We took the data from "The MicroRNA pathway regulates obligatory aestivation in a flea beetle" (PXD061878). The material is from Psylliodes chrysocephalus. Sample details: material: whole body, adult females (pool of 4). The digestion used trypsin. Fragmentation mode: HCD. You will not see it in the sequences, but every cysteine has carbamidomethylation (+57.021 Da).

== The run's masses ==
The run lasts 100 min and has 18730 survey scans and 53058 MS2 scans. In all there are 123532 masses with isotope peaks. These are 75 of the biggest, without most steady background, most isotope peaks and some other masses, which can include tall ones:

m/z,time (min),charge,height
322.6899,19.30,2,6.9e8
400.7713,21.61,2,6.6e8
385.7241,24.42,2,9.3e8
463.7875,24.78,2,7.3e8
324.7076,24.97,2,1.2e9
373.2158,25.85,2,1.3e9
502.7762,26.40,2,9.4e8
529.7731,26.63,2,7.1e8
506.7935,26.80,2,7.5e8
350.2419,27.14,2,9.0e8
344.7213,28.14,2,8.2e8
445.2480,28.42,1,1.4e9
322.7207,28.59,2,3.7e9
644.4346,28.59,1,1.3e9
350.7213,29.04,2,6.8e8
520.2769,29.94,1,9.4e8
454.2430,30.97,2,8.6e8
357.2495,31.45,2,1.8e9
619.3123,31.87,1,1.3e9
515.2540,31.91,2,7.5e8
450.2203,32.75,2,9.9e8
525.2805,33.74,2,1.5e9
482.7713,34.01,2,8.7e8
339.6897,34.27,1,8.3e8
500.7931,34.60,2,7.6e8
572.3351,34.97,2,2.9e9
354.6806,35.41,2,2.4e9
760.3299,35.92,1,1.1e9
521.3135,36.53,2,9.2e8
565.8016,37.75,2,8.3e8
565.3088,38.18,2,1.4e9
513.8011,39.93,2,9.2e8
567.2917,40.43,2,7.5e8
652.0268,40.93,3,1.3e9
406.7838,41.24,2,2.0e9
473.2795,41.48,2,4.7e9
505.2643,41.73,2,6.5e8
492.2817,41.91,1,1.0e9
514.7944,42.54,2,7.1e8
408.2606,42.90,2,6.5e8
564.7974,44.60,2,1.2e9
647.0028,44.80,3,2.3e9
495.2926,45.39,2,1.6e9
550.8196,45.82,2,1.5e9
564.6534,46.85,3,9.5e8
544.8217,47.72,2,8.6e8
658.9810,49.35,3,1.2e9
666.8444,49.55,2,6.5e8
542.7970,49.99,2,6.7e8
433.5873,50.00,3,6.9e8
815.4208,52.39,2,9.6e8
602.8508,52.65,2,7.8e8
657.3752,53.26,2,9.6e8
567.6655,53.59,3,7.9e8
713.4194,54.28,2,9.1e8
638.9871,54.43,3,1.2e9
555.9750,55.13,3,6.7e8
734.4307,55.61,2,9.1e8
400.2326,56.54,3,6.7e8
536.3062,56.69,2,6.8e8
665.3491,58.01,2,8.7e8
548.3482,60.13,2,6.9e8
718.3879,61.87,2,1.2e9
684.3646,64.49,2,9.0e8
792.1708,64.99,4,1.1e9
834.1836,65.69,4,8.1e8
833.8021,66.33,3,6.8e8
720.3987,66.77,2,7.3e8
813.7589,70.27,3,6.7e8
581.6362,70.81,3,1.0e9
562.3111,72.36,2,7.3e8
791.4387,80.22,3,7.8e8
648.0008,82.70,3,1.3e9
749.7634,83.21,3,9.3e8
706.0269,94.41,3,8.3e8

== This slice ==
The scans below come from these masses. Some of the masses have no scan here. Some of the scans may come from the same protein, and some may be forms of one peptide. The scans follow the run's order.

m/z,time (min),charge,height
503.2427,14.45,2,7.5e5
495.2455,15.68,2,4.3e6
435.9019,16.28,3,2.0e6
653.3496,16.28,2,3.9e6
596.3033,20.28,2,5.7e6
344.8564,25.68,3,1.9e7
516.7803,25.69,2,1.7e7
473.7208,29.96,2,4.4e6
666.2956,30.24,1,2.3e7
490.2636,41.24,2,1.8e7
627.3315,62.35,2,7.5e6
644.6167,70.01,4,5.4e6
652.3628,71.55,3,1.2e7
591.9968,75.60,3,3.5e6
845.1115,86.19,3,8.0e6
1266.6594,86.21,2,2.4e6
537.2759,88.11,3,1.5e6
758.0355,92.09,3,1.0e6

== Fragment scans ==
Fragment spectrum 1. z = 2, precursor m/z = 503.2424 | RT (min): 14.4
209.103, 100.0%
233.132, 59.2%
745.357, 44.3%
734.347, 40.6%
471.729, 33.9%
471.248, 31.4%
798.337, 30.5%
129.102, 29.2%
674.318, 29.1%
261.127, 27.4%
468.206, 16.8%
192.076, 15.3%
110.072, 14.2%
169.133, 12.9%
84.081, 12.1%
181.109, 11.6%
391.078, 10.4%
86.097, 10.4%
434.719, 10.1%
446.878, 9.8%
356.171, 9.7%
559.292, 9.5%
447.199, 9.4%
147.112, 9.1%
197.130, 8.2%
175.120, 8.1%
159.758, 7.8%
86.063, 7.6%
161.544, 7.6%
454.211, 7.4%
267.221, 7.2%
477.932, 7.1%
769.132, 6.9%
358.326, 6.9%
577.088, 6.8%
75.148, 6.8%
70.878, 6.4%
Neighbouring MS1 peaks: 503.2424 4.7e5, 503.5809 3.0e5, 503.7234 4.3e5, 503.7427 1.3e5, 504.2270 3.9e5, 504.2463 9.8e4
Top hit: M(ox)LADQANAR (0.98)
Protein: Ribosomal protein L19 (PSYICH_LOCUS12467, A0A9P0GKA8)
Fragment assignments:
209.103, 100.0% [unknown]
233.132, 59.2% [a2]
745.357, 44.3% [y7]
734.347, 40.6% [unknown]
471.729, 33.9% [unknown]
471.248, 31.4% [unknown]
798.337, 30.5% [unknown]
129.102, 29.2% [unknown]
674.318, 29.1% [y6]
261.127, 27.4% [b2]
468.206, 16.8% [unknown]
192.076, 15.3% [unknown]
110.072, 14.2% [unknown]
169.133, 12.9% [unknown]
84.081, 12.1% [unknown]
181.109, 11.6% [unknown]
391.078, 10.4% [unknown]
86.097, 10.4% [imm(L/I)]
434.719, 10.1% [unknown]
446.878, 9.8% [unknown]
356.171, 9.7% [unknown]
559.292, 9.5% [y5]
447.199, 9.4% [b4]
147.112, 9.1% [unknown]
197.130, 8.2% [b2-CH4SO]
175.120, 8.1% [y1]
159.758, 7.8% [unknown]
86.063, 7.6% [unknown]
161.544, 7.6% [unknown]
454.211, 7.4% [unknown]
267.221, 7.2% [unknown]
477.932, 7.1% [unknown]
769.132, 6.9% [unknown]
358.326, 6.9% [unknown]
577.088, 6.8% [unknown]
75.148, 6.8% [unknown]
70.878, 6.4% [unknown]

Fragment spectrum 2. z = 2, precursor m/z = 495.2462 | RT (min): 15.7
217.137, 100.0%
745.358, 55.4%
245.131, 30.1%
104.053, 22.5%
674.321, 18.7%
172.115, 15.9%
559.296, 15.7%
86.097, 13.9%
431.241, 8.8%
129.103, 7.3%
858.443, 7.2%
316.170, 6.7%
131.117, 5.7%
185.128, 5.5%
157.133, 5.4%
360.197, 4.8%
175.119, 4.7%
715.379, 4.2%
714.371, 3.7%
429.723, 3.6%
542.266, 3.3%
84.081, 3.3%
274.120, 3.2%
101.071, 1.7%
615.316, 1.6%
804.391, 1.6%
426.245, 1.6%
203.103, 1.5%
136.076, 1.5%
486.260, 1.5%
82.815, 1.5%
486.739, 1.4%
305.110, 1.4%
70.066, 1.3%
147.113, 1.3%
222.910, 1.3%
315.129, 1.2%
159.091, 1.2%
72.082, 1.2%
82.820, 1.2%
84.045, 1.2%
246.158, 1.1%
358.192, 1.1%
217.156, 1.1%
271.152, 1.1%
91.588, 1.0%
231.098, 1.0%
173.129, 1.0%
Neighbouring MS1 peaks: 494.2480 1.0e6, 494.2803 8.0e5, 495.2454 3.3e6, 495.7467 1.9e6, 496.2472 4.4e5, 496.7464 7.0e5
Compared with scan 1, this peptide measures about 15.99 Da lighter. Shared peaks include scan 1's y1, y5, y6 and y7. Shifted by that mass: scan 1's b2 to 245.131.
Top hit: MLADQANAR (0.99)
Protein: Ribosomal protein L19 (PSYICH_LOCUS12467, A0A9P0GKA8)
Fragment assignments:
217.137, 100.0% [a2]
745.358, 55.4% [y7]
245.131, 30.1% [b2]
104.053, 22.5% [imm(M)]
674.321, 18.7% [y6]
172.115, 15.9% [unknown]
559.296, 15.7% [y5]
86.097, 13.9% [imm(L/I)]
431.241, 8.8% [y4]
129.103, 7.3% [unknown]
858.443, 7.2% [y8]
316.170, 6.7% [b3]
131.117, 5.7% [unknown]
185.128, 5.5% [int LA]
157.133, 5.4% [int LA-CO]
360.197, 4.8% [y3]
175.119, 4.7% [y1]
715.379, 4.2% [unknown]
714.371, 3.7% [unknown]
429.723, 3.6% [y8 2+]
542.266, 3.3% [y5-NH3]
84.081, 3.3% [unknown]
274.120, 3.2% [unknown]
101.071, 1.7% [imm(Q)]
615.316, 1.6% [unknown]
804.391, 1.6% [unknown]
426.245, 1.6% [unknown]
203.103, 1.5% [unknown]
136.076, 1.5% [unknown]
486.260, 1.5% [unknown]
82.815, 1.5% [unknown]
486.739, 1.4% [p-NH3 2+]
305.110, 1.4% [unknown]
70.066, 1.3% [unknown]
147.113, 1.3% [unknown]
222.910, 1.3% [unknown]
315.129, 1.2% [int ADQ]
159.091, 1.2% [unknown]
72.082, 1.2% [unknown]
82.820, 1.2% [unknown]
84.045, 1.2% [imm(Q-NH3)]
246.158, 1.1% [y2]
358.192, 1.1% [unknown]
217.156, 1.1% [unknown]
271.152, 1.1% [unknown]
91.588, 1.0% [unknown]
231.098, 1.0% [unknown]
173.129, 1.0% [unknown]

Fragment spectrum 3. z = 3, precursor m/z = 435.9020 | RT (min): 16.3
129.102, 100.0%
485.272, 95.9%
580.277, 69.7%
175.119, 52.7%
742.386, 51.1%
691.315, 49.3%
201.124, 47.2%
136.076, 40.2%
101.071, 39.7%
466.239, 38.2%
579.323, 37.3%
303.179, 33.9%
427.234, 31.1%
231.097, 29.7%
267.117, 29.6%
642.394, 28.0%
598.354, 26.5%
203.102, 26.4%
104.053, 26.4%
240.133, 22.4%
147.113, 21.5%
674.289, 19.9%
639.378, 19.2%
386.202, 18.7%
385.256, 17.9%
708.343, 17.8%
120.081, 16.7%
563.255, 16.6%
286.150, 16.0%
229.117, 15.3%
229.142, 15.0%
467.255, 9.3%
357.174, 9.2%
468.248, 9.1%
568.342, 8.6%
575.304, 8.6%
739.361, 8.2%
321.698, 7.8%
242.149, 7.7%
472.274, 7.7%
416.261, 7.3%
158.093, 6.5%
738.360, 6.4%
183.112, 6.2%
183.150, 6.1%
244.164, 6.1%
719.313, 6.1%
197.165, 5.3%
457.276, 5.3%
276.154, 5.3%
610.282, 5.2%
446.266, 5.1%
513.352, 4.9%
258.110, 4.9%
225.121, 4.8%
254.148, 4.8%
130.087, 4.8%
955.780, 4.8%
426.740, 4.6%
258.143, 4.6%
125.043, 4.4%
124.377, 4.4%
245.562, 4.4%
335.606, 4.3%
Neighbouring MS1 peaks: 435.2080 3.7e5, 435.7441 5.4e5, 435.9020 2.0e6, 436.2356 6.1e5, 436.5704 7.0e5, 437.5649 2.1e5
Top hit: KQEVLQNYQR (0.99)
Protein: Ribosomal protein L19 (PSYICH_LOCUS12467, A0A9P0GKA8)
Fragment assignments:
129.102, 100.0% [unknown]
485.272, 95.9% [b4]
580.277, 69.7% [y4]
175.119, 52.7% [y1]
742.386, 51.1% [unknown]
691.315, 49.3% [y5-NH3]
201.124, 47.2% [int EV-CO]
136.076, 40.2% [imm(Y)]
101.071, 39.7% [imm(Q)]
466.239, 38.2% [y3]
579.323, 37.3% [unknown]
303.179, 33.9% [y2]
427.234, 31.1% [unknown]
231.097, 29.7% [unknown]
267.117, 29.6% [unknown]
642.394, 28.0% [unknown]
598.354, 26.5% [b5]
203.102, 26.4% [unknown]
104.053, 26.4% [unknown]
240.133, 22.4% [b2-NH3]
147.113, 21.5% [unknown]
674.289, 19.9% [unknown]
639.378, 19.2% [unknown]
386.202, 18.7% [b3]
385.256, 17.9% [unknown]
708.343, 17.8% [y5]
120.081, 16.7% [b2-H2O 2+]
563.255, 16.6% [y4-NH3]
286.150, 16.0% [y2-NH3]
229.117, 15.3% [int EV]
229.142, 15.0% [unknown]
467.255, 9.3% [b4-H2O]
357.174, 9.2% [int QEV]
468.248, 9.1% [b4-NH3]
568.342, 8.6% [unknown]
575.304, 8.6% [unknown]
739.361, 8.2% [unknown]
321.698, 7.8% [unknown]
242.149, 7.7% [int LQ]
472.274, 7.7% [unknown]
416.261, 7.3% [unknown]
158.093, 6.5% [y1-NH3]
738.360, 6.4% [unknown]
183.112, 6.2% [unknown]
183.150, 6.1% [unknown]
244.164, 6.1% [unknown]
719.313, 6.1% [unknown]
197.165, 5.3% [unknown]
457.276, 5.3% [a4]
276.154, 5.3% [unknown]
610.282, 5.2% [unknown]
446.266, 5.1% [unknown]
513.352, 4.9% [unknown]
258.110, 4.9% [int QE]
225.121, 4.8% [unknown]
254.148, 4.8% [unknown]
130.087, 4.8% [unknown]
955.780, 4.8% [unknown]
426.740, 4.6% [unknown]
258.143, 4.6% [unknown]
125.043, 4.4% [unknown]
124.377, 4.4% [unknown]
245.562, 4.4% [unknown]
335.606, 4.3% [unknown]

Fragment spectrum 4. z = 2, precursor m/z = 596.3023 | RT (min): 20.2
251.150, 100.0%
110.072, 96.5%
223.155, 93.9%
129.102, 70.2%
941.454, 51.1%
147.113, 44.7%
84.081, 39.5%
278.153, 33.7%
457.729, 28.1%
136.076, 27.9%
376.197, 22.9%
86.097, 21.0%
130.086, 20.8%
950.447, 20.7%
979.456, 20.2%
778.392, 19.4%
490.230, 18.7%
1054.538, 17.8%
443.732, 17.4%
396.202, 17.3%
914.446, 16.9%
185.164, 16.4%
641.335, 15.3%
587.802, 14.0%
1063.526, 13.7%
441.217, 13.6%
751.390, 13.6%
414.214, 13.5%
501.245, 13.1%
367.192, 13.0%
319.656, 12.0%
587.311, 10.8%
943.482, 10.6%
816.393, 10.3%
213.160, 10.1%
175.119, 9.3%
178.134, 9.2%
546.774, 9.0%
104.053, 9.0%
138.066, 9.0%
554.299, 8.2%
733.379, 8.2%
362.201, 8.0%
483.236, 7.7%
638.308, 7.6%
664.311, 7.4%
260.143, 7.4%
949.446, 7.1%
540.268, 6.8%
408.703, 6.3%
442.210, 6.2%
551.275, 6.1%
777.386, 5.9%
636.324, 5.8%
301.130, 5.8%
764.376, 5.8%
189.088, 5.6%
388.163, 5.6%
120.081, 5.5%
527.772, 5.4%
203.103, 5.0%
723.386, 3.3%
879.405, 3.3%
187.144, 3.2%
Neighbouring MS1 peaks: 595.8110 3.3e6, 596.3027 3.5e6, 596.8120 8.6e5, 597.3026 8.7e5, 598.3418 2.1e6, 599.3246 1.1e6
Top hit: HLYHSLYMK (0.99)
Protein: Ribosomal protein L19 (PSYICH_LOCUS12467, A0A9P0GKA8)
Fragment assignments:
251.150, 100.0% [b2]
110.072, 96.5% [imm(H)]
223.155, 93.9% [a2]
129.102, 70.2% [y1-H2O]
941.454, 51.1% [y7]
147.113, 44.7% [y1]
84.081, 39.5% [imm(K-NH3)]
278.153, 33.7% [y2]
457.729, 28.1% [b7 2+]
136.076, 27.9% [imm(Y)]
376.197, 22.9% [b6 2+]
86.097, 21.0% [imm(L/I)]
130.086, 20.8% [y1-NH3]
950.447, 20.7% [unknown]
979.456, 20.2% [unknown]
778.392, 19.4% [y6]
490.230, 18.7% [unknown]
1054.538, 17.8% [y8]
443.732, 17.4% [unknown]
396.202, 17.3% [b3-H2O]
914.446, 16.9% [b7]
185.164, 16.4% [unknown]
641.335, 15.3% [y5]
587.802, 14.0% [unknown]
1063.526, 13.7% [unknown]
441.217, 13.6% [y3]
751.390, 13.6% [b6]
414.214, 13.5% [b3]
501.245, 13.1% [int LYHS]
367.192, 13.0% [b6-H2O 2+]
319.656, 12.0% [b5 2+]
587.311, 10.8% [unknown]
943.482, 10.6% [unknown]
816.393, 10.3% [unknown]
213.160, 10.1% [unknown]
175.119, 9.3% [unknown]
178.134, 9.2% [unknown]
546.774, 9.0% [unknown]
104.053, 9.0% [imm(M)]
138.066, 9.0% [unknown]
554.299, 8.2% [y4]
733.379, 8.2% [b6-H2O]
362.201, 8.0% [unknown]
483.236, 7.7% [unknown]
638.308, 7.6% [b5]
664.311, 7.4% [unknown]
260.143, 7.4% [y2-H2O]
949.446, 7.1% [unknown]
540.268, 6.8% [unknown]
408.703, 6.3% [unknown]
442.210, 6.2% [unknown]
551.275, 6.1% [b4]
777.386, 5.9% [unknown]
636.324, 5.8% [unknown]
301.130, 5.8% [int YH]
764.376, 5.8% [unknown]
189.088, 5.6% [unknown]
388.163, 5.6% [int YHS]
120.081, 5.5% [unknown]
527.772, 5.4% [y8 2+]
203.103, 5.0% [unknown]
723.386, 3.3% [unknown]
879.405, 3.3% [unknown]
187.144, 3.2% [unknown]

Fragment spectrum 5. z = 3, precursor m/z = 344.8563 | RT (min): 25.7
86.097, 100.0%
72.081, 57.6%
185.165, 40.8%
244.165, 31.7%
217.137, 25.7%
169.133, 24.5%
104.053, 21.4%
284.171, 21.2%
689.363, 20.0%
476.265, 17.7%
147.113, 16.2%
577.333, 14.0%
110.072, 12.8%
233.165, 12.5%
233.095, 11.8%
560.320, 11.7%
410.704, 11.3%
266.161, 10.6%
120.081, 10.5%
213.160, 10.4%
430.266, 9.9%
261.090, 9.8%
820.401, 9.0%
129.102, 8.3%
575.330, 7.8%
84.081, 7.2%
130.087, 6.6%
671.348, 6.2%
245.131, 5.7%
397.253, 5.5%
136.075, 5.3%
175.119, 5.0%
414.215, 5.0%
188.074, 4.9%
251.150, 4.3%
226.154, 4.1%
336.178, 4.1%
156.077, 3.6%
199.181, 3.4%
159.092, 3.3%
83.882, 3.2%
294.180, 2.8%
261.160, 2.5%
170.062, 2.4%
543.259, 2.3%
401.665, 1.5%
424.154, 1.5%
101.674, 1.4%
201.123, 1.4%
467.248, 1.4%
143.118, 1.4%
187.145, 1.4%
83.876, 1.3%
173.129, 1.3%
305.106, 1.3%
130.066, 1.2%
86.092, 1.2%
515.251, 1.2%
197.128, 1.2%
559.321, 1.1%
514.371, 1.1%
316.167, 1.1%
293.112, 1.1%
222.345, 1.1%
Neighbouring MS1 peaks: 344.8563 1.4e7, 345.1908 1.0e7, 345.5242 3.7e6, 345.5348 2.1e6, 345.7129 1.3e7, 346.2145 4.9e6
Top hit: VLMEYIHK (0.99)
Protein: Ribosomal protein L19 (PSYICH_LOCUS12467, A0A9P0GKA8)
Fragment assignments:
86.097, 100.0% [imm(L/I)]
72.081, 57.6% [imm(V)]
185.165, 40.8% [a2]
244.165, 31.7% [unknown]
217.137, 25.7% [int LM-CO]
169.133, 24.5% [unknown]
104.053, 21.4% [imm(M)]
284.171, 21.2% [y2]
689.363, 20.0% [y5]
476.265, 17.7% [unknown]
147.113, 16.2% [y1]
577.333, 14.0% [unknown]
110.072, 12.8% [imm(H)]
233.165, 12.5% [unknown]
233.095, 11.8% [int ME-CO]
560.320, 11.7% [y4]
410.704, 11.3% [y6 2+]
266.161, 10.6% [y2-H2O]
120.081, 10.5% [unknown]
213.160, 10.4% [b2]
430.266, 9.9% [unknown]
261.090, 9.8% [int ME]
820.401, 9.0% [y6]
129.102, 8.3% [y1-H2O]
575.330, 7.8% [unknown]
84.081, 7.2% [imm(K-NH3)]
130.087, 6.6% [y1-NH3]
671.348, 6.2% [y5-H2O]
245.131, 5.7% [int LM]
397.253, 5.5% [y3]
136.075, 5.3% [imm(Y)]
175.119, 5.0% [unknown]
414.215, 5.0% [int YIH]
188.074, 4.9% [unknown]
251.150, 4.3% [int IH]
226.154, 4.1% [unknown]
336.178, 4.1% [y5-H2O 2+]
156.077, 3.6% [unknown]
199.181, 3.4% [unknown]
159.092, 3.3% [unknown]
83.882, 3.2% [unknown]
294.180, 2.8% [unknown]
261.160, 2.5% [unknown]
170.062, 2.4% [unknown]
543.259, 2.3% [int EYIH]
401.665, 1.5% [unknown]
424.154, 1.5% [int MEY]
101.674, 1.4% [unknown]
201.123, 1.4% [unknown]
467.248, 1.4% [y7 2+]
143.118, 1.4% [unknown]
187.145, 1.4% [unknown]
83.876, 1.3% [unknown]
173.129, 1.3% [unknown]
305.106, 1.3% [unknown]
130.066, 1.2% [unknown]
86.092, 1.2% [unknown]
515.251, 1.2% [unknown]
197.128, 1.2% [unknown]
559.321, 1.1% [unknown]
514.371, 1.1% [unknown]
316.167, 1.1% [unknown]
293.112, 1.1% [int EY]
222.345, 1.1% [unknown]

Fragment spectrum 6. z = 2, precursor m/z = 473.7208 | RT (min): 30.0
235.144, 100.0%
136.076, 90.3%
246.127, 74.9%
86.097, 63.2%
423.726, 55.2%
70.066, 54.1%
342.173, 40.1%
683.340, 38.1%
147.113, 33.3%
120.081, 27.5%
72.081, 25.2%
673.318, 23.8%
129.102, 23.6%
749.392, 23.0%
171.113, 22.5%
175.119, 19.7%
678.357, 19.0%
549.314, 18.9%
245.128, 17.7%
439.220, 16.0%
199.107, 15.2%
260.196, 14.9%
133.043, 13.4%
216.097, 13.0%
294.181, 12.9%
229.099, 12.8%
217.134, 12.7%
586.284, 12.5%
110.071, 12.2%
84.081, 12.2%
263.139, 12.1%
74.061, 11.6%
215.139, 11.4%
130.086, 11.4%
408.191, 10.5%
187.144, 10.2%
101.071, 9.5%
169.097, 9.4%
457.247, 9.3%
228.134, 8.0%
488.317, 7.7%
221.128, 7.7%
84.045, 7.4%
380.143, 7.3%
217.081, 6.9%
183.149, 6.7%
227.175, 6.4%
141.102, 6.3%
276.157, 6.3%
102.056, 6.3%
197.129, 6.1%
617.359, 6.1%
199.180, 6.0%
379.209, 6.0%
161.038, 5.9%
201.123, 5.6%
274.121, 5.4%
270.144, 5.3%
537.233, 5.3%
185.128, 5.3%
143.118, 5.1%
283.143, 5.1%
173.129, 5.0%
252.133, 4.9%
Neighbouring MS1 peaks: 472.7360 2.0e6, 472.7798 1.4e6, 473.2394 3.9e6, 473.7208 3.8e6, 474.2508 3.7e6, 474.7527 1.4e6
Top hit: CLAYYEK (0.90)
Protein: Aminopeptidase (PSYICH_LOCUS12343, A0A9P0GDV7)
Fragment assignments:
235.144, 100.0% [unknown]
136.076, 90.3% [imm(Y)]
246.127, 74.9% [a2]
86.097, 63.2% [imm(L/I)]
423.726, 55.2% [unknown]
70.066, 54.1% [unknown]
342.173, 40.1% [unknown]
683.340, 38.1% [unknown]
147.113, 33.3% [y1]
120.081, 27.5% [unknown]
72.081, 25.2% [unknown]
673.318, 23.8% [y5]
129.102, 23.6% [y1-H2O]
749.392, 23.0% [unknown]
171.113, 22.5% [unknown]
175.119, 19.7% [unknown]
678.357, 19.0% [unknown]
549.314, 18.9% [unknown]
245.128, 17.7% [unknown]
439.220, 16.0% [y3]
199.107, 15.2% [unknown]
260.196, 14.9% [unknown]
133.043, 13.4% [a1]
216.097, 13.0% [unknown]
294.181, 12.9% [unknown]
229.099, 12.8% [unknown]
217.134, 12.7% [unknown]
586.284, 12.5% [unknown]
110.071, 12.2% [unknown]
84.081, 12.2% [imm(K-NH3)]
263.139, 12.1% [unknown]
74.061, 11.6% [unknown]
215.139, 11.4% [unknown]
130.086, 11.4% [y1-NH3]
408.191, 10.5% [unknown]
187.144, 10.2% [unknown]
101.071, 9.5% [unknown]
169.097, 9.4% [unknown]
457.247, 9.3% [unknown]
228.134, 8.0% [unknown]
488.317, 7.7% [unknown]
221.128, 7.7% [unknown]
84.045, 7.4% [imm(E-H2O)]
380.143, 7.3% [unknown]
217.081, 6.9% [unknown]
183.149, 6.7% [unknown]
227.175, 6.4% [unknown]
141.102, 6.3% [unknown]
276.157, 6.3% [y2]
102.056, 6.3% [imm(E)]
197.129, 6.1% [unknown]
617.359, 6.1% [unknown]
199.180, 6.0% [unknown]
379.209, 6.0% [unknown]
161.038, 5.9% [unknown]
201.123, 5.6% [unknown]
274.121, 5.4% [b2]
270.144, 5.3% [unknown]
537.233, 5.3% [unknown]
185.128, 5.3% [unknown]
143.118, 5.1% [unknown]
283.143, 5.1% [unknown]
173.129, 5.0% [unknown]
252.133, 4.9% [unknown]

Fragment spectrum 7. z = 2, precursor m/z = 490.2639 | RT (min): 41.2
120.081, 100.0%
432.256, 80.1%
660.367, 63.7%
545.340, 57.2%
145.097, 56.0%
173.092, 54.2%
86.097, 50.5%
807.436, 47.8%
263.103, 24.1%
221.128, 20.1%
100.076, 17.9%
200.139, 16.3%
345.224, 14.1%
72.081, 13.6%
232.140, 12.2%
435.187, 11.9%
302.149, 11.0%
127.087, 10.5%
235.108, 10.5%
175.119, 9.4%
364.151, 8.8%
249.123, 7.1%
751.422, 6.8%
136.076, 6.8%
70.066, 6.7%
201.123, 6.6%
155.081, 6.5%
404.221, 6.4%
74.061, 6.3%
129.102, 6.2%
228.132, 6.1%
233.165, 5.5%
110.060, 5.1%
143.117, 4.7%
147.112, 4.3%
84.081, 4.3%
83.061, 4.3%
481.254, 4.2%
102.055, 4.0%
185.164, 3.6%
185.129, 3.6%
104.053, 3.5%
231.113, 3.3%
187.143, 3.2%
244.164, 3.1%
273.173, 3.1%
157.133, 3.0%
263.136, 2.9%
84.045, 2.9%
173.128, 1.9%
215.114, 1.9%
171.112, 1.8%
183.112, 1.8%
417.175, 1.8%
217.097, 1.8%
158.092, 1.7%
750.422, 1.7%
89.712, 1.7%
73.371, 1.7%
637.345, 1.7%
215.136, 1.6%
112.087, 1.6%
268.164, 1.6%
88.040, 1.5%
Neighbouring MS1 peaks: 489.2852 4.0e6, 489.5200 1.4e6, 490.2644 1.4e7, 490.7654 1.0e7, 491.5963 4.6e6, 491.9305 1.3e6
Top hit: ATFDISIGR (0.99)
Protein: Aminopeptidase (PSYICH_LOCUS12343, A0A9P0GDV7)
Fragment assignments:
120.081, 100.0% [imm(F)]
432.256, 80.1% [y4]
660.367, 63.7% [y6]
545.340, 57.2% [y5]
145.097, 56.0% [a2]
173.092, 54.2% [b2]
86.097, 50.5% [imm(L/I)]
807.436, 47.8% [y7]
263.103, 24.1% [int FD]
221.128, 20.1% [int TF-CO]
100.076, 17.9% [unknown]
200.139, 16.3% [unknown]
345.224, 14.1% [y3]
72.081, 13.6% [unknown]
232.140, 12.2% [y2]
435.187, 11.9% [b4]
302.149, 11.0% [b3-H2O]
127.087, 10.5% [unknown]
235.108, 10.5% [int FD-CO]
175.119, 9.4% [y1]
364.151, 8.8% [int TFD]
249.123, 7.1% [int TF]
751.422, 6.8% [unknown]
136.076, 6.8% [unknown]
70.066, 6.7% [unknown]
201.123, 6.6% [int IS]
155.081, 6.5% [b2-H2O]
404.221, 6.4% [y7 2+]
74.061, 6.3% [imm(T)]
129.102, 6.2% [unknown]
228.132, 6.1% [unknown]
233.165, 5.5% [unknown]
110.060, 5.1% [unknown]
143.117, 4.7% [int IG-CO]
147.112, 4.3% [unknown]
84.081, 4.3% [unknown]
83.061, 4.3% [unknown]
481.254, 4.2% [p-H2O 2+]
102.055, 4.0% [unknown]
185.164, 3.6% [unknown]
185.129, 3.6% [unknown]
104.053, 3.5% [unknown]
231.113, 3.3% [int TF-H2O]
187.143, 3.2% [unknown]
244.164, 3.1% [unknown]
273.173, 3.1% [y5 2+]
157.133, 3.0% [unknown]
263.136, 2.9% [unknown]
84.045, 2.9% [unknown]
173.128, 1.9% [int IS-CO]
215.114, 1.9% [y2-NH3]
171.112, 1.8% [int IG]
183.112, 1.8% [int IS-H2O]
417.175, 1.8% [b4-H2O]
217.097, 1.8% [unknown]
158.092, 1.7% [y1-NH3]
750.422, 1.7% [unknown]
89.712, 1.7% [unknown]
73.371, 1.7% [unknown]
637.345, 1.7% [unknown]
215.136, 1.6% [unknown]
112.087, 1.6% [imm(R-NH3)]
268.164, 1.6% [unknown]
88.040, 1.5% [imm(D)]

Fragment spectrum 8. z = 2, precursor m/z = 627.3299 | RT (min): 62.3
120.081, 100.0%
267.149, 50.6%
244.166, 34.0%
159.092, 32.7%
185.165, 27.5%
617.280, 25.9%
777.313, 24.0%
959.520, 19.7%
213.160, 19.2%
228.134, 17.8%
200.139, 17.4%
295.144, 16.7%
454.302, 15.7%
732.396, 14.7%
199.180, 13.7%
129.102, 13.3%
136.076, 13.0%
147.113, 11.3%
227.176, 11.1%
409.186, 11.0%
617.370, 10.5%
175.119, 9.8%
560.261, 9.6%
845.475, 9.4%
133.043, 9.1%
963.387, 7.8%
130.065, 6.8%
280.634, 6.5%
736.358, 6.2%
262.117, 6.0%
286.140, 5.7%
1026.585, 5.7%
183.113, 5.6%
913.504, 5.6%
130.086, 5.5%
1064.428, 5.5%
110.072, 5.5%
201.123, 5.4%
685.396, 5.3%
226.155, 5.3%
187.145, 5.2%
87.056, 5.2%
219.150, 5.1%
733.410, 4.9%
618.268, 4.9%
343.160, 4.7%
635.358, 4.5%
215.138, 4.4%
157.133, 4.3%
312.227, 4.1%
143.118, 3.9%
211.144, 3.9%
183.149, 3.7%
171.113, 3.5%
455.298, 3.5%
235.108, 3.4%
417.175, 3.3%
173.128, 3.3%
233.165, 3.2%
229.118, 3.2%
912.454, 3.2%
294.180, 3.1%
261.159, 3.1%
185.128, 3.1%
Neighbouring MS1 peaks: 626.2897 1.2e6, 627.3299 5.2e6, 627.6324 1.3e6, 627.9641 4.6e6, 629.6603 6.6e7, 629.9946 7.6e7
Top hit: FFNIDYPLPK (0.99)
Protein: Aminopeptidase (PSYICH_LOCUS12343, A0A9P0GDV7)
Fragment assignments:
120.081, 100.0% [imm(F)]
267.149, 50.6% [a2]
244.166, 34.0% [y2]
159.092, 32.7% [unknown]
185.165, 27.5% [unknown]
617.280, 25.9% [unknown]
777.313, 24.0% [unknown]
959.520, 19.7% [y8]
213.160, 19.2% [unknown]
228.134, 17.8% [int NI]
200.139, 17.4% [int NI-CO]
295.144, 16.7% [b2]
454.302, 15.7% [y4]
732.396, 14.7% [y6]
199.180, 13.7% [unknown]
129.102, 13.3% [y1-H2O]
136.076, 13.0% [imm(Y)]
147.113, 11.3% [y1]
227.176, 11.1% [unknown]
409.186, 11.0% [b3]
617.370, 10.5% [y5]
175.119, 9.8% [unknown]
560.261, 9.6% [unknown]
845.475, 9.4% [y7]
133.043, 9.1% [unknown]
963.387, 7.8% [unknown]
130.065, 6.8% [unknown]
280.634, 6.5% [unknown]
736.358, 6.2% [unknown]
262.117, 6.0% [int FN]
286.140, 5.7% [unknown]
1026.585, 5.7% [unknown]
183.113, 5.6% [unknown]
913.504, 5.6% [unknown]
130.086, 5.5% [y1-NH3]
1064.428, 5.5% [unknown]
110.072, 5.5% [unknown]
201.123, 5.4% [int ID-CO]
685.396, 5.3% [unknown]
226.155, 5.3% [y2-H2O]
187.145, 5.2% [unknown]
87.056, 5.2% [imm(N)]
219.150, 5.1% [unknown]
733.410, 4.9% [unknown]
618.268, 4.9% [unknown]
343.160, 4.7% [int NID]
635.358, 4.5% [unknown]
215.138, 4.4% [unknown]
157.133, 4.3% [unknown]
312.227, 4.1% [unknown]
143.118, 3.9% [unknown]
211.144, 3.9% [int PL]
183.149, 3.7% [int PL-CO]
171.113, 3.5% [unknown]
455.298, 3.5% [unknown]
235.108, 3.4% [unknown]
417.175, 3.3% [unknown]
173.128, 3.3% [unknown]
233.165, 3.2% [unknown]
229.118, 3.2% [int ID]
912.454, 3.2% [unknown]
294.180, 3.1% [unknown]
261.159, 3.1% [unknown]
185.128, 3.1% [unknown]

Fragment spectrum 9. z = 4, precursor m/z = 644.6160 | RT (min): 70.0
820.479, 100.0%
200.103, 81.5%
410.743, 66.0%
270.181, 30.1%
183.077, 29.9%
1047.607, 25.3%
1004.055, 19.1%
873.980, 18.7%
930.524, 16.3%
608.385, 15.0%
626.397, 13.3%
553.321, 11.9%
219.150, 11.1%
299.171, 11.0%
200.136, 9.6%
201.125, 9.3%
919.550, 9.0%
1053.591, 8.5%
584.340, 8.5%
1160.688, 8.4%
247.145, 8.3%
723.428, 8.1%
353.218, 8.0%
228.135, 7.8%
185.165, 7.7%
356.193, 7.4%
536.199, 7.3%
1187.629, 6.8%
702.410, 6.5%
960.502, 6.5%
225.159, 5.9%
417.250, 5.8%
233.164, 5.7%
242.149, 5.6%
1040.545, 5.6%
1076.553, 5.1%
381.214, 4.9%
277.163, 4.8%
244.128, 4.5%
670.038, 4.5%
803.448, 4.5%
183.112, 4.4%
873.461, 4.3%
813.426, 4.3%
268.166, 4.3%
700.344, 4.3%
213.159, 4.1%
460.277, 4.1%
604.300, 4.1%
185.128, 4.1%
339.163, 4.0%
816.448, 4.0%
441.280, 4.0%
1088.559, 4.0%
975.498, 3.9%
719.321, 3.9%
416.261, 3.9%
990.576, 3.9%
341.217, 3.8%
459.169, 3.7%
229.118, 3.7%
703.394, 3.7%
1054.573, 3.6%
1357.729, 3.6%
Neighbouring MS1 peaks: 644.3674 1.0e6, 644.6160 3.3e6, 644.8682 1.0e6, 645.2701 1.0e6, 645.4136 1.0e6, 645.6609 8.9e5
Top hit: AQVGIVFLDEVDKIGAVPGIHQLR isolated at M+1 (0.99)
Protein: ClpX-type ZB domain-containing protein (PSYICH_LOCUS1480, A0A9P0CI10)
Fragment assignments:
820.479, 100.0% [y7]
200.103, 81.5% [b2]
410.743, 66.0% [y7 2+]
270.181, 30.1% [int VGI]
183.077, 29.9% [b2-NH3]
1047.607, 25.3% [y10]
1004.055, 19.1% [y18 2+]
873.980, 18.7% [y16 2+]
930.524, 16.3% [y17 2+]
608.385, 15.0% [unknown]
626.397, 13.3% [unknown]
553.321, 11.9% [y4]
219.150, 11.1% [int VF-CO]
299.171, 11.0% [b3]
200.136, 9.6% [unknown]
201.125, 9.3% [int LD-CO]
919.550, 9.0% [y8]
1053.591, 8.5% [y19 2+]
584.340, 8.5% [unknown]
1160.688, 8.4% [y11]
247.145, 8.3% [int VF]
723.428, 8.1% [y6]
353.218, 8.0% [unknown]
228.135, 7.8% [int QV]
185.165, 7.7% [int IV-CO]
356.193, 7.4% [b4]
536.199, 7.3% [unknown]
1187.629, 6.8% [unknown]
702.410, 6.5% [y13 2+]
960.502, 6.5% [unknown]
225.159, 5.9% [unknown]
417.250, 5.8% [int GIVF]
233.164, 5.7% [unknown]
242.149, 5.6% [int QL]
1040.545, 5.6% [unknown]
1076.553, 5.1% [unknown]
381.214, 4.9% [unknown]
277.163, 4.8% [y4 2+]
244.128, 4.5% [int DK]
670.038, 4.5% [unknown]
803.448, 4.5% [y7-NH3]
183.112, 4.4% [unknown]
873.461, 4.3% [unknown]
813.426, 4.3% [unknown]
268.166, 4.3% [int AVP]
700.344, 4.3% [unknown]
213.159, 4.1% [int IV]
460.277, 4.1% [y8 2+]
604.300, 4.1% [unknown]
185.128, 4.1% [unknown]
339.163, 4.0% [b4-NH3]
816.448, 4.0% [unknown]
441.280, 4.0% [unknown]
1088.559, 4.0% [unknown]
975.498, 3.9% [unknown]
719.321, 3.9% [unknown]
416.261, 3.9% [y3]
990.576, 3.9% [y9]
341.217, 3.8% [int IGAV]
459.169, 3.7% [int DEVD]
229.118, 3.7% [int LD]
703.394, 3.7% [unknown]
1054.573, 3.6% [unknown]
1357.729, 3.6% [unknown]

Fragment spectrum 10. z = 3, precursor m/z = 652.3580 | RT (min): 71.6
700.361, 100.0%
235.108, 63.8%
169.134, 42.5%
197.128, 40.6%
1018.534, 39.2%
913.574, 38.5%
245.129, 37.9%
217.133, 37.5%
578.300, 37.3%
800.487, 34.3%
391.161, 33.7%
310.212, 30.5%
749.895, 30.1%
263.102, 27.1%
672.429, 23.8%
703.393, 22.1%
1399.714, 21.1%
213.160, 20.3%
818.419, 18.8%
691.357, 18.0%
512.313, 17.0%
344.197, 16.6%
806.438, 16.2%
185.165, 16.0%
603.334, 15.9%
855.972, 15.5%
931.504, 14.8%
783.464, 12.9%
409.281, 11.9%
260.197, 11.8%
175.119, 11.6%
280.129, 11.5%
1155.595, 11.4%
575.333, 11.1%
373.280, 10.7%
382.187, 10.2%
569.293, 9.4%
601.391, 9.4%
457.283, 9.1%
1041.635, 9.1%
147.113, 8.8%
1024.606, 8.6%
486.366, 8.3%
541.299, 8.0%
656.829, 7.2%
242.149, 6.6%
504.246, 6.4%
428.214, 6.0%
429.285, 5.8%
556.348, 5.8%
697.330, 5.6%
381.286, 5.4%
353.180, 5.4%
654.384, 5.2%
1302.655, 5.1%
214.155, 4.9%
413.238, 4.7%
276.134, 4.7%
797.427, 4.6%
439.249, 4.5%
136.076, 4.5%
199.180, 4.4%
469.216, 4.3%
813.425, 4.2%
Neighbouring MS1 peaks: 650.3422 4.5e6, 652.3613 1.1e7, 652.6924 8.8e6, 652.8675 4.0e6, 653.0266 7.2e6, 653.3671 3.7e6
Top hit: FPVLVPFHSLDQGMLVR (0.99)
Protein: ClpX-type ZB domain-containing protein (PSYICH_LOCUS1480, A0A9P0CI10)
Fragment assignments:
700.361, 100.0% [y12 2+]
235.108, 63.8% [unknown]
169.134, 42.5% [int PV-CO]
197.128, 40.6% [int PV]
1018.534, 39.2% [y9]
913.574, 38.5% [unknown]
245.129, 37.9% [b2]
217.133, 37.5% [a2]
578.300, 37.3% [y10 2+]
800.487, 34.3% [unknown]
391.161, 33.7% [unknown]
310.212, 30.5% [int PVL]
749.895, 30.1% [y13 2+]
263.102, 27.1% [unknown]
672.429, 23.8% [unknown]
703.393, 22.1% [y6]
1399.714, 21.1% [y12]
213.160, 20.3% [int VL]
818.419, 18.8% [y7]
691.357, 18.0% [y12-H2O 2+]
512.313, 17.0% [unknown]
344.197, 16.6% [b3]
806.438, 16.2% [y14 2+]
185.165, 16.0% [int VL-CO]
603.334, 15.9% [y16 3+]
855.972, 15.5% [y15 2+]
931.504, 14.8% [y8]
783.464, 12.9% [unknown]
409.281, 11.9% [int PVLV]
260.197, 11.8% [unknown]
175.119, 11.6% [y1]
280.129, 11.5% [unknown]
1155.595, 11.4% [y10]
575.333, 11.1% [y5]
373.280, 10.7% [unknown]
382.187, 10.2% [int PFH]
569.293, 9.4% [y10-H2O 2+]
601.391, 9.4% [unknown]
457.283, 9.1% [b4]
1041.635, 9.1% [unknown]
147.113, 8.8% [unknown]
1024.606, 8.6% [unknown]
486.366, 8.3% [unknown]
541.299, 8.0% [unknown]
656.829, 7.2% [unknown]
242.149, 6.6% [unknown]
504.246, 6.4% [unknown]
428.214, 6.0% [unknown]
429.285, 5.8% [a4]
556.348, 5.8% [b5]
697.330, 5.6% [int PFHSLD]
381.286, 5.4% [unknown]
353.180, 5.4% [unknown]
654.384, 5.2% [unknown]
1302.655, 5.1% [y11]
214.155, 4.9% [unknown]
413.238, 4.7% [unknown]
276.134, 4.7% [unknown]
797.427, 4.6% [y14-H2O 2+]
439.249, 4.5% [unknown]
136.076, 4.5% [unknown]
199.180, 4.4% [unknown]
469.216, 4.3% [int PFHS]
813.425, 4.2% [unknown]
Probable second peptide in the scan: DFQLQADIILK, charge 2, m/z 652.37; its peaks: y1 at 147.113, y2 at 260.197, b2 at 263.102, y3 at 373.280, b3 at 391.161, y4 at 486.366, b4 at 504.246, y5 at 601.391, y6 at 672.429, y7 at 800.487, y8 at 913.574, y9 at 1041.635

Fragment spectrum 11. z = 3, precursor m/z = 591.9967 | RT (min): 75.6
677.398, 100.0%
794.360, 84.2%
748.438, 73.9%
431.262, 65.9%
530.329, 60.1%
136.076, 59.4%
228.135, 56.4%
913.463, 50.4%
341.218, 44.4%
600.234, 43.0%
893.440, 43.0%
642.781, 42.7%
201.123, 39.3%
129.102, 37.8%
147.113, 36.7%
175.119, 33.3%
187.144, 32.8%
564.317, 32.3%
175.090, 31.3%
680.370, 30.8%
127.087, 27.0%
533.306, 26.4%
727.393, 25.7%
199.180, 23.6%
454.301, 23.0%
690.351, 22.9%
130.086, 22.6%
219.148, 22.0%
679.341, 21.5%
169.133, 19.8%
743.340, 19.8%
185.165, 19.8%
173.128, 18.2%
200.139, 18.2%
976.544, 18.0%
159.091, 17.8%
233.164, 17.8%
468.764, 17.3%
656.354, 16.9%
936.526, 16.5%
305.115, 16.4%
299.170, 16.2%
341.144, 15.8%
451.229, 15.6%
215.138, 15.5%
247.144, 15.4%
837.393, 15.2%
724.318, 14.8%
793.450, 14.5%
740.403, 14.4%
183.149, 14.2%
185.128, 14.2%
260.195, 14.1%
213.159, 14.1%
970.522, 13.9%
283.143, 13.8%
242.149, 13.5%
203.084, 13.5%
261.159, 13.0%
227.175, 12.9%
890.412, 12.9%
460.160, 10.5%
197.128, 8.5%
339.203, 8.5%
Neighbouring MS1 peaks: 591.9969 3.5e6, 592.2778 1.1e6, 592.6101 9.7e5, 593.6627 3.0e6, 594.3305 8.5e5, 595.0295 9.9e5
Top hit: VQLLSDAADLAFVGNLK (0.99)
Protein: Aminopeptidase (PSYICH_LOCUS12343, A0A9P0GDV7)
Fragment assignments:
677.398, 100.0% [y6]
794.360, 84.2% [unknown]
748.438, 73.9% [y7]
431.262, 65.9% [y4]
530.329, 60.1% [y5]
136.076, 59.4% [unknown]
228.135, 56.4% [b2]
913.463, 50.4% [b9]
341.218, 44.4% [b3]
600.234, 43.0% [unknown]
893.440, 43.0% [unknown]
642.781, 42.7% [unknown]
201.123, 39.3% [unknown]
129.102, 37.8% [y1-H2O]
147.113, 36.7% [y1]
175.119, 33.3% [unknown]
187.144, 32.8% [unknown]
564.317, 32.3% [unknown]
175.090, 31.3% [unknown]
680.370, 30.8% [unknown]
127.087, 27.0% [unknown]
533.306, 26.4% [unknown]
727.393, 25.7% [b7]
199.180, 23.6% [unknown]
454.301, 23.0% [b4]
690.351, 22.9% [unknown]
130.086, 22.6% [y1-NH3]
219.148, 22.0% [unknown]
679.341, 21.5% [unknown]
169.133, 19.8% [unknown]
743.340, 19.8% [unknown]
185.165, 19.8% [unknown]
173.128, 18.2% [unknown]
200.139, 18.2% [a2]
976.544, 18.0% [y9]
159.091, 17.8% [unknown]
233.164, 17.8% [unknown]
468.764, 17.3% [unknown]
656.354, 16.9% [b6]
936.526, 16.5% [unknown]
305.115, 16.4% [unknown]
299.170, 16.2% [unknown]
341.144, 15.8% [unknown]
451.229, 15.6% [unknown]
215.138, 15.5% [unknown]
247.144, 15.4% [unknown]
837.393, 15.2% [unknown]
724.318, 14.8% [unknown]
793.450, 14.5% [unknown]
740.403, 14.4% [unknown]
183.149, 14.2% [unknown]
185.128, 14.2% [unknown]
260.195, 14.1% [y2]
213.159, 14.1% [unknown]
970.522, 13.9% [unknown]
283.143, 13.8% [unknown]
242.149, 13.5% [unknown]
203.084, 13.5% [unknown]
261.159, 13.0% [unknown]
227.175, 12.9% [unknown]
890.412, 12.9% [unknown]
460.160, 10.5% [unknown]
197.128, 8.5% [unknown]
339.203, 8.5% [y6 2+]

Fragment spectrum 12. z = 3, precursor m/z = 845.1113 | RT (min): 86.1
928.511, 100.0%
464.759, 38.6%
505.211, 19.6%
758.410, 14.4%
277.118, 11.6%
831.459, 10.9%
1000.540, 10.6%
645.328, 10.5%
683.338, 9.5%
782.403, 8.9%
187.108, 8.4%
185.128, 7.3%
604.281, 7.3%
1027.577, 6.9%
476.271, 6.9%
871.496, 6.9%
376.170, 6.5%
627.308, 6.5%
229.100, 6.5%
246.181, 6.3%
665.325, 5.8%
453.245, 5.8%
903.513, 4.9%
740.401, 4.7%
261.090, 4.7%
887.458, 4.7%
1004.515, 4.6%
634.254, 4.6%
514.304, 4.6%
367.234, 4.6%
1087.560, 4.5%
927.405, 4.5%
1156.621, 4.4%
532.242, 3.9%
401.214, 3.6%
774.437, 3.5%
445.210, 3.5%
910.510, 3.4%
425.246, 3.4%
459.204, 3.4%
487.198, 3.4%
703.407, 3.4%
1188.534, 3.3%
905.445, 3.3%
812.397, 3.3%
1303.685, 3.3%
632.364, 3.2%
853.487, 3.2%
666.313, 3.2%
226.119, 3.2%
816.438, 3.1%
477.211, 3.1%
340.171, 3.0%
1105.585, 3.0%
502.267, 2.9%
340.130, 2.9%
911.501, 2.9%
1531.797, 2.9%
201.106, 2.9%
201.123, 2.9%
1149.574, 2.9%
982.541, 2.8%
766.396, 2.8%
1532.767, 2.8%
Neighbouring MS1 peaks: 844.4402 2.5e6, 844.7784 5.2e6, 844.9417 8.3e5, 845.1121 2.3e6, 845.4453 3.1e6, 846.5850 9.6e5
Top hit: AIMESLLLEPMFEVPGANITEVK isolated at M+2 (0.99)
Protein: ClpX-type ZB domain-containing protein (PSYICH_LOCUS1480, A0A9P0CI10)
Fragment assignments:
928.511, 100.0% [y9]
464.759, 38.6% [y9 2+]
505.211, 19.6% [int EPMF]
758.410, 14.4% [b7]
277.118, 11.6% [int FE]
831.459, 10.9% [y8]
1000.540, 10.6% [b9]
645.328, 10.5% [b6]
683.338, 9.5% [unknown]
782.403, 8.9% [unknown]
187.108, 8.4% [unknown]
185.128, 7.3% [b2]
604.281, 7.3% [int PMFEV]
1027.577, 6.9% [y10]
476.271, 6.9% [y4]
871.496, 6.9% [b8]
376.170, 6.5% [int PMF]
627.308, 6.5% [unknown]
229.100, 6.5% [int PM]
246.181, 6.3% [y2]
665.325, 5.8% [unknown]
453.245, 5.8% [int PGANI]
903.513, 4.9% [unknown]
740.401, 4.7% [b7-H2O]
261.090, 4.7% [int ME]
887.458, 4.7% [y16 2+]
1004.515, 4.6% [unknown]
634.254, 4.6% [unknown]
514.304, 4.6% [unknown]
367.234, 4.6% [unknown]
1087.560, 4.5% [unknown]
927.405, 4.5% [unknown]
1156.621, 4.4% [y11]
532.242, 3.9% [b5]
401.214, 3.6% [unknown]
774.437, 3.5% [y7]
445.210, 3.5% [b4]
910.510, 3.4% [unknown]
425.246, 3.4% [unknown]
459.204, 3.4% [unknown]
487.198, 3.4% [unknown]
703.407, 3.4% [unknown]
1188.534, 3.3% [unknown]
905.445, 3.3% [unknown]
812.397, 3.3% [unknown]
1303.685, 3.3% [y12]
632.364, 3.2% [unknown]
853.487, 3.2% [b8-H2O]
666.313, 3.2% [unknown]
226.119, 3.2% [int PGA]
816.438, 3.1% [unknown]
477.211, 3.1% [unknown]
340.171, 3.0% [unknown]
1105.585, 3.0% [unknown]
502.267, 2.9% [unknown]
340.130, 2.9% [unknown]
911.501, 2.9% [unknown]
1531.797, 2.9% [unknown]
201.106, 2.9% [int PM-CO]
201.123, 2.9% [int SL]
1149.574, 2.9% [unknown]
982.541, 2.8% [unknown]
766.396, 2.8% [y14 2+]
1532.767, 2.8% [unknown]

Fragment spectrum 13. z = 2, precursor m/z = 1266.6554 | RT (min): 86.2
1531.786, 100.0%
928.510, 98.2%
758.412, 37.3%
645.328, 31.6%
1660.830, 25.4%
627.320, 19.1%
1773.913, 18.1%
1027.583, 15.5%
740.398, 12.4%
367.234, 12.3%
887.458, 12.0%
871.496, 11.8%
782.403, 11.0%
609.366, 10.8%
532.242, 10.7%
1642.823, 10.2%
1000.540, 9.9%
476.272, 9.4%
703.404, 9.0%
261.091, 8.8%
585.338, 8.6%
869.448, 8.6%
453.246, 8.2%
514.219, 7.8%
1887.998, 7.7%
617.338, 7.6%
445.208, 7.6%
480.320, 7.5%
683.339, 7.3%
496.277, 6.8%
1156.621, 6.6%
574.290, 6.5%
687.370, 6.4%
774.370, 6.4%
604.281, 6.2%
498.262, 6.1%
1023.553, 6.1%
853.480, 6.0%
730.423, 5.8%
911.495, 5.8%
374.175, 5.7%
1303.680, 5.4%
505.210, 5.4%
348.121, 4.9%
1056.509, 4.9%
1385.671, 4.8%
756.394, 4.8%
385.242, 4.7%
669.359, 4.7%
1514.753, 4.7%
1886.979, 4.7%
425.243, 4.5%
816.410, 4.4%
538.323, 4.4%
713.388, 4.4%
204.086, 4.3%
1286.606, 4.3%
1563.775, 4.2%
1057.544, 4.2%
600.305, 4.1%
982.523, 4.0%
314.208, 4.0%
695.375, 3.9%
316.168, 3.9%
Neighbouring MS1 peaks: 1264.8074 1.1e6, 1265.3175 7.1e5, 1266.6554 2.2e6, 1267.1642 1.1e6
Top hit: AIMESLLLEPMFEVPGANITEVK isolated at M+1 (0.99)
Protein: ClpX-type ZB domain-containing protein (PSYICH_LOCUS1480, A0A9P0CI10)
Fragment assignments:
1531.786, 100.0% [y14]
928.510, 98.2% [y9]
758.412, 37.3% [b7]
645.328, 31.6% [b6]
1660.830, 25.4% [y15]
627.320, 19.1% [b6-H2O]
1773.913, 18.1% [y16]
1027.583, 15.5% [y10]
740.398, 12.4% [b7-H2O]
367.234, 12.3% [unknown]
887.458, 12.0% [y16 2+]
871.496, 11.8% [b8]
782.403, 11.0% [unknown]
609.366, 10.8% [unknown]
532.242, 10.7% [b5]
1642.823, 10.2% [y15-H2O]
1000.540, 9.9% [b9]
476.272, 9.4% [y4]
703.404, 9.0% [y6]
261.091, 8.8% [int ME]
585.338, 8.6% [unknown]
869.448, 8.6% [unknown]
453.246, 8.2% [int PGANI]
514.219, 7.8% [unknown]
1887.998, 7.7% [y17 iso1]
617.338, 7.6% [unknown]
445.208, 7.6% [b4]
480.320, 7.5% [unknown]
683.339, 7.3% [unknown]
496.277, 6.8% [unknown]
1156.621, 6.6% [y11]
574.290, 6.5% [unknown]
687.370, 6.4% [unknown]
774.370, 6.4% [unknown]
604.281, 6.2% [int PMFEV]
498.262, 6.1% [unknown]
1023.553, 6.1% [unknown]
853.480, 6.0% [b8-H2O]
730.423, 5.8% [unknown]
911.495, 5.8% [unknown]
374.175, 5.7% [int IME]
1303.680, 5.4% [y12]
505.210, 5.4% [int EPMF]
348.121, 4.9% [int MES]
1056.509, 4.9% [unknown]
1385.671, 4.8% [unknown]
756.394, 4.8% [unknown]
385.242, 4.7% [unknown]
669.359, 4.7% [unknown]
1514.753, 4.7% [y14-NH3]
1886.979, 4.7% [y17]
425.243, 4.5% [unknown]
816.410, 4.4% [unknown]
538.323, 4.4% [unknown]
713.388, 4.4% [unknown]
204.086, 4.3% [unknown]
1286.606, 4.3% [unknown]
1563.775, 4.2% [unknown]
1057.544, 4.2% [unknown]
600.305, 4.1% [unknown]
982.523, 4.0% [b9-H2O]
314.208, 4.0% [int SLL]
695.375, 3.9% [unknown]
316.168, 3.9% [b3]

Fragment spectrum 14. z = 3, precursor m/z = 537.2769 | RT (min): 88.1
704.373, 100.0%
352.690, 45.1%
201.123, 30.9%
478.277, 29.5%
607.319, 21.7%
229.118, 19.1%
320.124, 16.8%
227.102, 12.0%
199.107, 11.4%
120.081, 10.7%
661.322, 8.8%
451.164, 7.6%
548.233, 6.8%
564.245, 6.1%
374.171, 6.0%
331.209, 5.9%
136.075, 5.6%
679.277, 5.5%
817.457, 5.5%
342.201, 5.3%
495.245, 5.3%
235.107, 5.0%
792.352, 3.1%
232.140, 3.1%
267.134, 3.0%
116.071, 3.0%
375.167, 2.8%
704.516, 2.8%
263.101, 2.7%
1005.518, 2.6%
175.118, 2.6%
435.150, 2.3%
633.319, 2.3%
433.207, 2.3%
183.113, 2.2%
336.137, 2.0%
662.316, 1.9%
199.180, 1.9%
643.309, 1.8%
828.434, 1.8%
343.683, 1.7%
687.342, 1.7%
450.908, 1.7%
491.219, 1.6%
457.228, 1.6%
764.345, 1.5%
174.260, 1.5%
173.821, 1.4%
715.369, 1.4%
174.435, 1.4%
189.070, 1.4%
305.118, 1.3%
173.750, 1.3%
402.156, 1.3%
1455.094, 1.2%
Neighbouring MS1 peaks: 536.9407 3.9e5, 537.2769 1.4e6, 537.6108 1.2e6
Top hit: DLIDFGMIPEFVGR isolated at M+1 (0.99)
Protein: ClpX-type ZB domain-containing protein (PSYICH_LOCUS1480, A0A9P0CI10)
Fragment assignments:
704.373, 100.0% [y6]
352.690, 45.1% [y6 2+]
201.123, 30.9% [a2]
478.277, 29.5% [y4]
607.319, 21.7% [y5]
229.118, 19.1% [b2]
320.124, 16.8% [int DFG]
227.102, 12.0% [int PE]
199.107, 11.4% [int PE-CO]
120.081, 10.7% [imm(F)]
661.322, 8.8% [b6]
451.164, 7.6% [int DFGM]
548.233, 6.8% [unknown]
564.245, 6.1% [unknown]
374.171, 6.0% [int PEF]
331.209, 5.9% [y3]
136.075, 5.6% [unknown]
679.277, 5.5% [unknown]
817.457, 5.5% [y7]
342.201, 5.3% [b3]
495.245, 5.3% [unknown]
235.107, 5.0% [int DF-CO]
792.352, 3.1% [b7]
232.140, 3.1% [y2]
267.134, 3.0% [unknown]
116.071, 3.0% [unknown]
375.167, 2.8% [unknown]
704.516, 2.8% [unknown]
263.101, 2.7% [int DF]
1005.518, 2.6% [y9]
175.118, 2.6% [y1]
435.150, 2.3% [unknown]
633.319, 2.3% [unknown]
433.207, 2.3% [int IDFG]
183.113, 2.2% [unknown]
336.137, 2.0% [int FGM]
662.316, 1.9% [unknown]
199.180, 1.9% [unknown]
643.309, 1.8% [b6-H2O]
828.434, 1.8% [unknown]
343.683, 1.7% [y6-H2O 2+]
687.342, 1.7% [y6-NH3]
450.908, 1.7% [unknown]
491.219, 1.6% [unknown]
457.228, 1.6% [b4]
764.345, 1.5% [unknown]
174.260, 1.5% [unknown]
173.821, 1.4% [unknown]
715.369, 1.4% [unknown]
174.435, 1.4% [unknown]
189.070, 1.4% [int GM]
305.118, 1.3% [unknown]
173.750, 1.3% [unknown]
402.156, 1.3% [unknown]
1455.094, 1.2% [unknown]

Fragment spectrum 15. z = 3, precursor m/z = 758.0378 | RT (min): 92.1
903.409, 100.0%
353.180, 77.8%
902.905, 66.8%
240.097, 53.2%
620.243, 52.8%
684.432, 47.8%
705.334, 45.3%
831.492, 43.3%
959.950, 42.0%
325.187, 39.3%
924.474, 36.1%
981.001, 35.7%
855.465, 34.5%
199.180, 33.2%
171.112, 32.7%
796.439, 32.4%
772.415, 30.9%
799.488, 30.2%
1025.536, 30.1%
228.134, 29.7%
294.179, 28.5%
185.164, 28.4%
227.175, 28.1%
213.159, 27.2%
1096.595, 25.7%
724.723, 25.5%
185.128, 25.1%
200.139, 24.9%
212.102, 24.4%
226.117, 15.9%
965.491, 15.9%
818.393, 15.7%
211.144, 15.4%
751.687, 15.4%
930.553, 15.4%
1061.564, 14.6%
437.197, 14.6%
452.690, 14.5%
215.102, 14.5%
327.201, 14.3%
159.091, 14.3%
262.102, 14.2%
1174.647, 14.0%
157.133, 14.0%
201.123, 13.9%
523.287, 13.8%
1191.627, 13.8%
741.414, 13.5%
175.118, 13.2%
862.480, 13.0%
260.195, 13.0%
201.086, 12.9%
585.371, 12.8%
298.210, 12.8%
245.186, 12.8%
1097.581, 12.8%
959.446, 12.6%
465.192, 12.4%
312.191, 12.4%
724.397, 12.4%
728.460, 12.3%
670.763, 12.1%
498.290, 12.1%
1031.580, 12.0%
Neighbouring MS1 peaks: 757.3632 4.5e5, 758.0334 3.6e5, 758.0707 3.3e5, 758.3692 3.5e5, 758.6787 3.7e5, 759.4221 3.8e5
Top hit: unassigned

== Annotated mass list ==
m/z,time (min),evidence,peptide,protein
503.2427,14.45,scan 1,M(ox)LADQANAR,Ribosomal protein L19 (A0A9P0GKA8)
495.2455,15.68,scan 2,MLADQANAR,Ribosomal protein L19 (A0A9P0GKA8)
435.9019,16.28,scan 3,KQEVLQNYQR,Ribosomal protein L19 (A0A9P0GKA8)
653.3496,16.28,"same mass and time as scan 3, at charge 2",KQEVLQNYQR,Ribosomal protein L19 (A0A9P0GKA8)
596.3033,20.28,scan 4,HLYHSLYMK,Ribosomal protein L19 (A0A9P0GKA8)
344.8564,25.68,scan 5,VLMEYIHK,Ribosomal protein L19 (A0A9P0GKA8)
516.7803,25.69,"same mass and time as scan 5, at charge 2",VLMEYIHK,Ribosomal protein L19 (A0A9P0GKA8)
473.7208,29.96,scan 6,CLAYYEK,Aminopeptidase (A0A9P0GDV7)
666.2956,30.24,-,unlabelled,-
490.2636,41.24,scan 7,ATFDISIGR,Aminopeptidase (A0A9P0GDV7)
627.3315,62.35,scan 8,FFNIDYPLPK,Aminopeptidase (A0A9P0GDV7)
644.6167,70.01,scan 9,AQVGIVFLDEVDKIGAVPGIHQLR isolated at M+1,ClpX-type ZB domain-containing protein (A0A9P0CI10)
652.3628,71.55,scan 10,FPVLVPFHSLDQGMLVR,ClpX-type ZB domain-containing protein (A0A9P0CI10)
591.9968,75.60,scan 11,VQLLSDAADLAFVGNLK,Aminopeptidase (A0A9P0GDV7)
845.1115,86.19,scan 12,AIMESLLLEPMFEVPGANITEVK isolated at M+2,ClpX-type ZB domain-containing protein (A0A9P0CI10)
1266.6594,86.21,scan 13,AIMESLLLEPMFEVPGANITEVK isolated at M+1,ClpX-type ZB domain-containing protein (A0A9P0CI10)
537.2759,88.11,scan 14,DLIDFGMIPEFVGR isolated at M+1,ClpX-type ZB domain-containing protein (A0A9P0CI10)
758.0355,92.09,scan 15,unlabelled,-

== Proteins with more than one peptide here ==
- Scans 1, 2, 3, 4 and 5: 4 peptides of Ribosomal protein L19 (PSYICH_LOCUS12467, A0A9P0GKA8). These scans cover residues 118-126, 137-144, 154-162 and 181-190 of its 199 residues.
- Scans 6, 7, 8 and 11: 4 peptides of Aminopeptidase (PSYICH_LOCUS12343, A0A9P0GDV7). These scans cover residues 174-182, 266-282 and 607-623 of its 918 residues.
- Scans 9, 10, 12, 13 and 14: 4 peptides of ClpX-type ZB domain-containing protein (PSYICH_LOCUS1480, A0A9P0CI10). These scans cover residues 310-333, 446-476 and 526-548 of its 587 residues.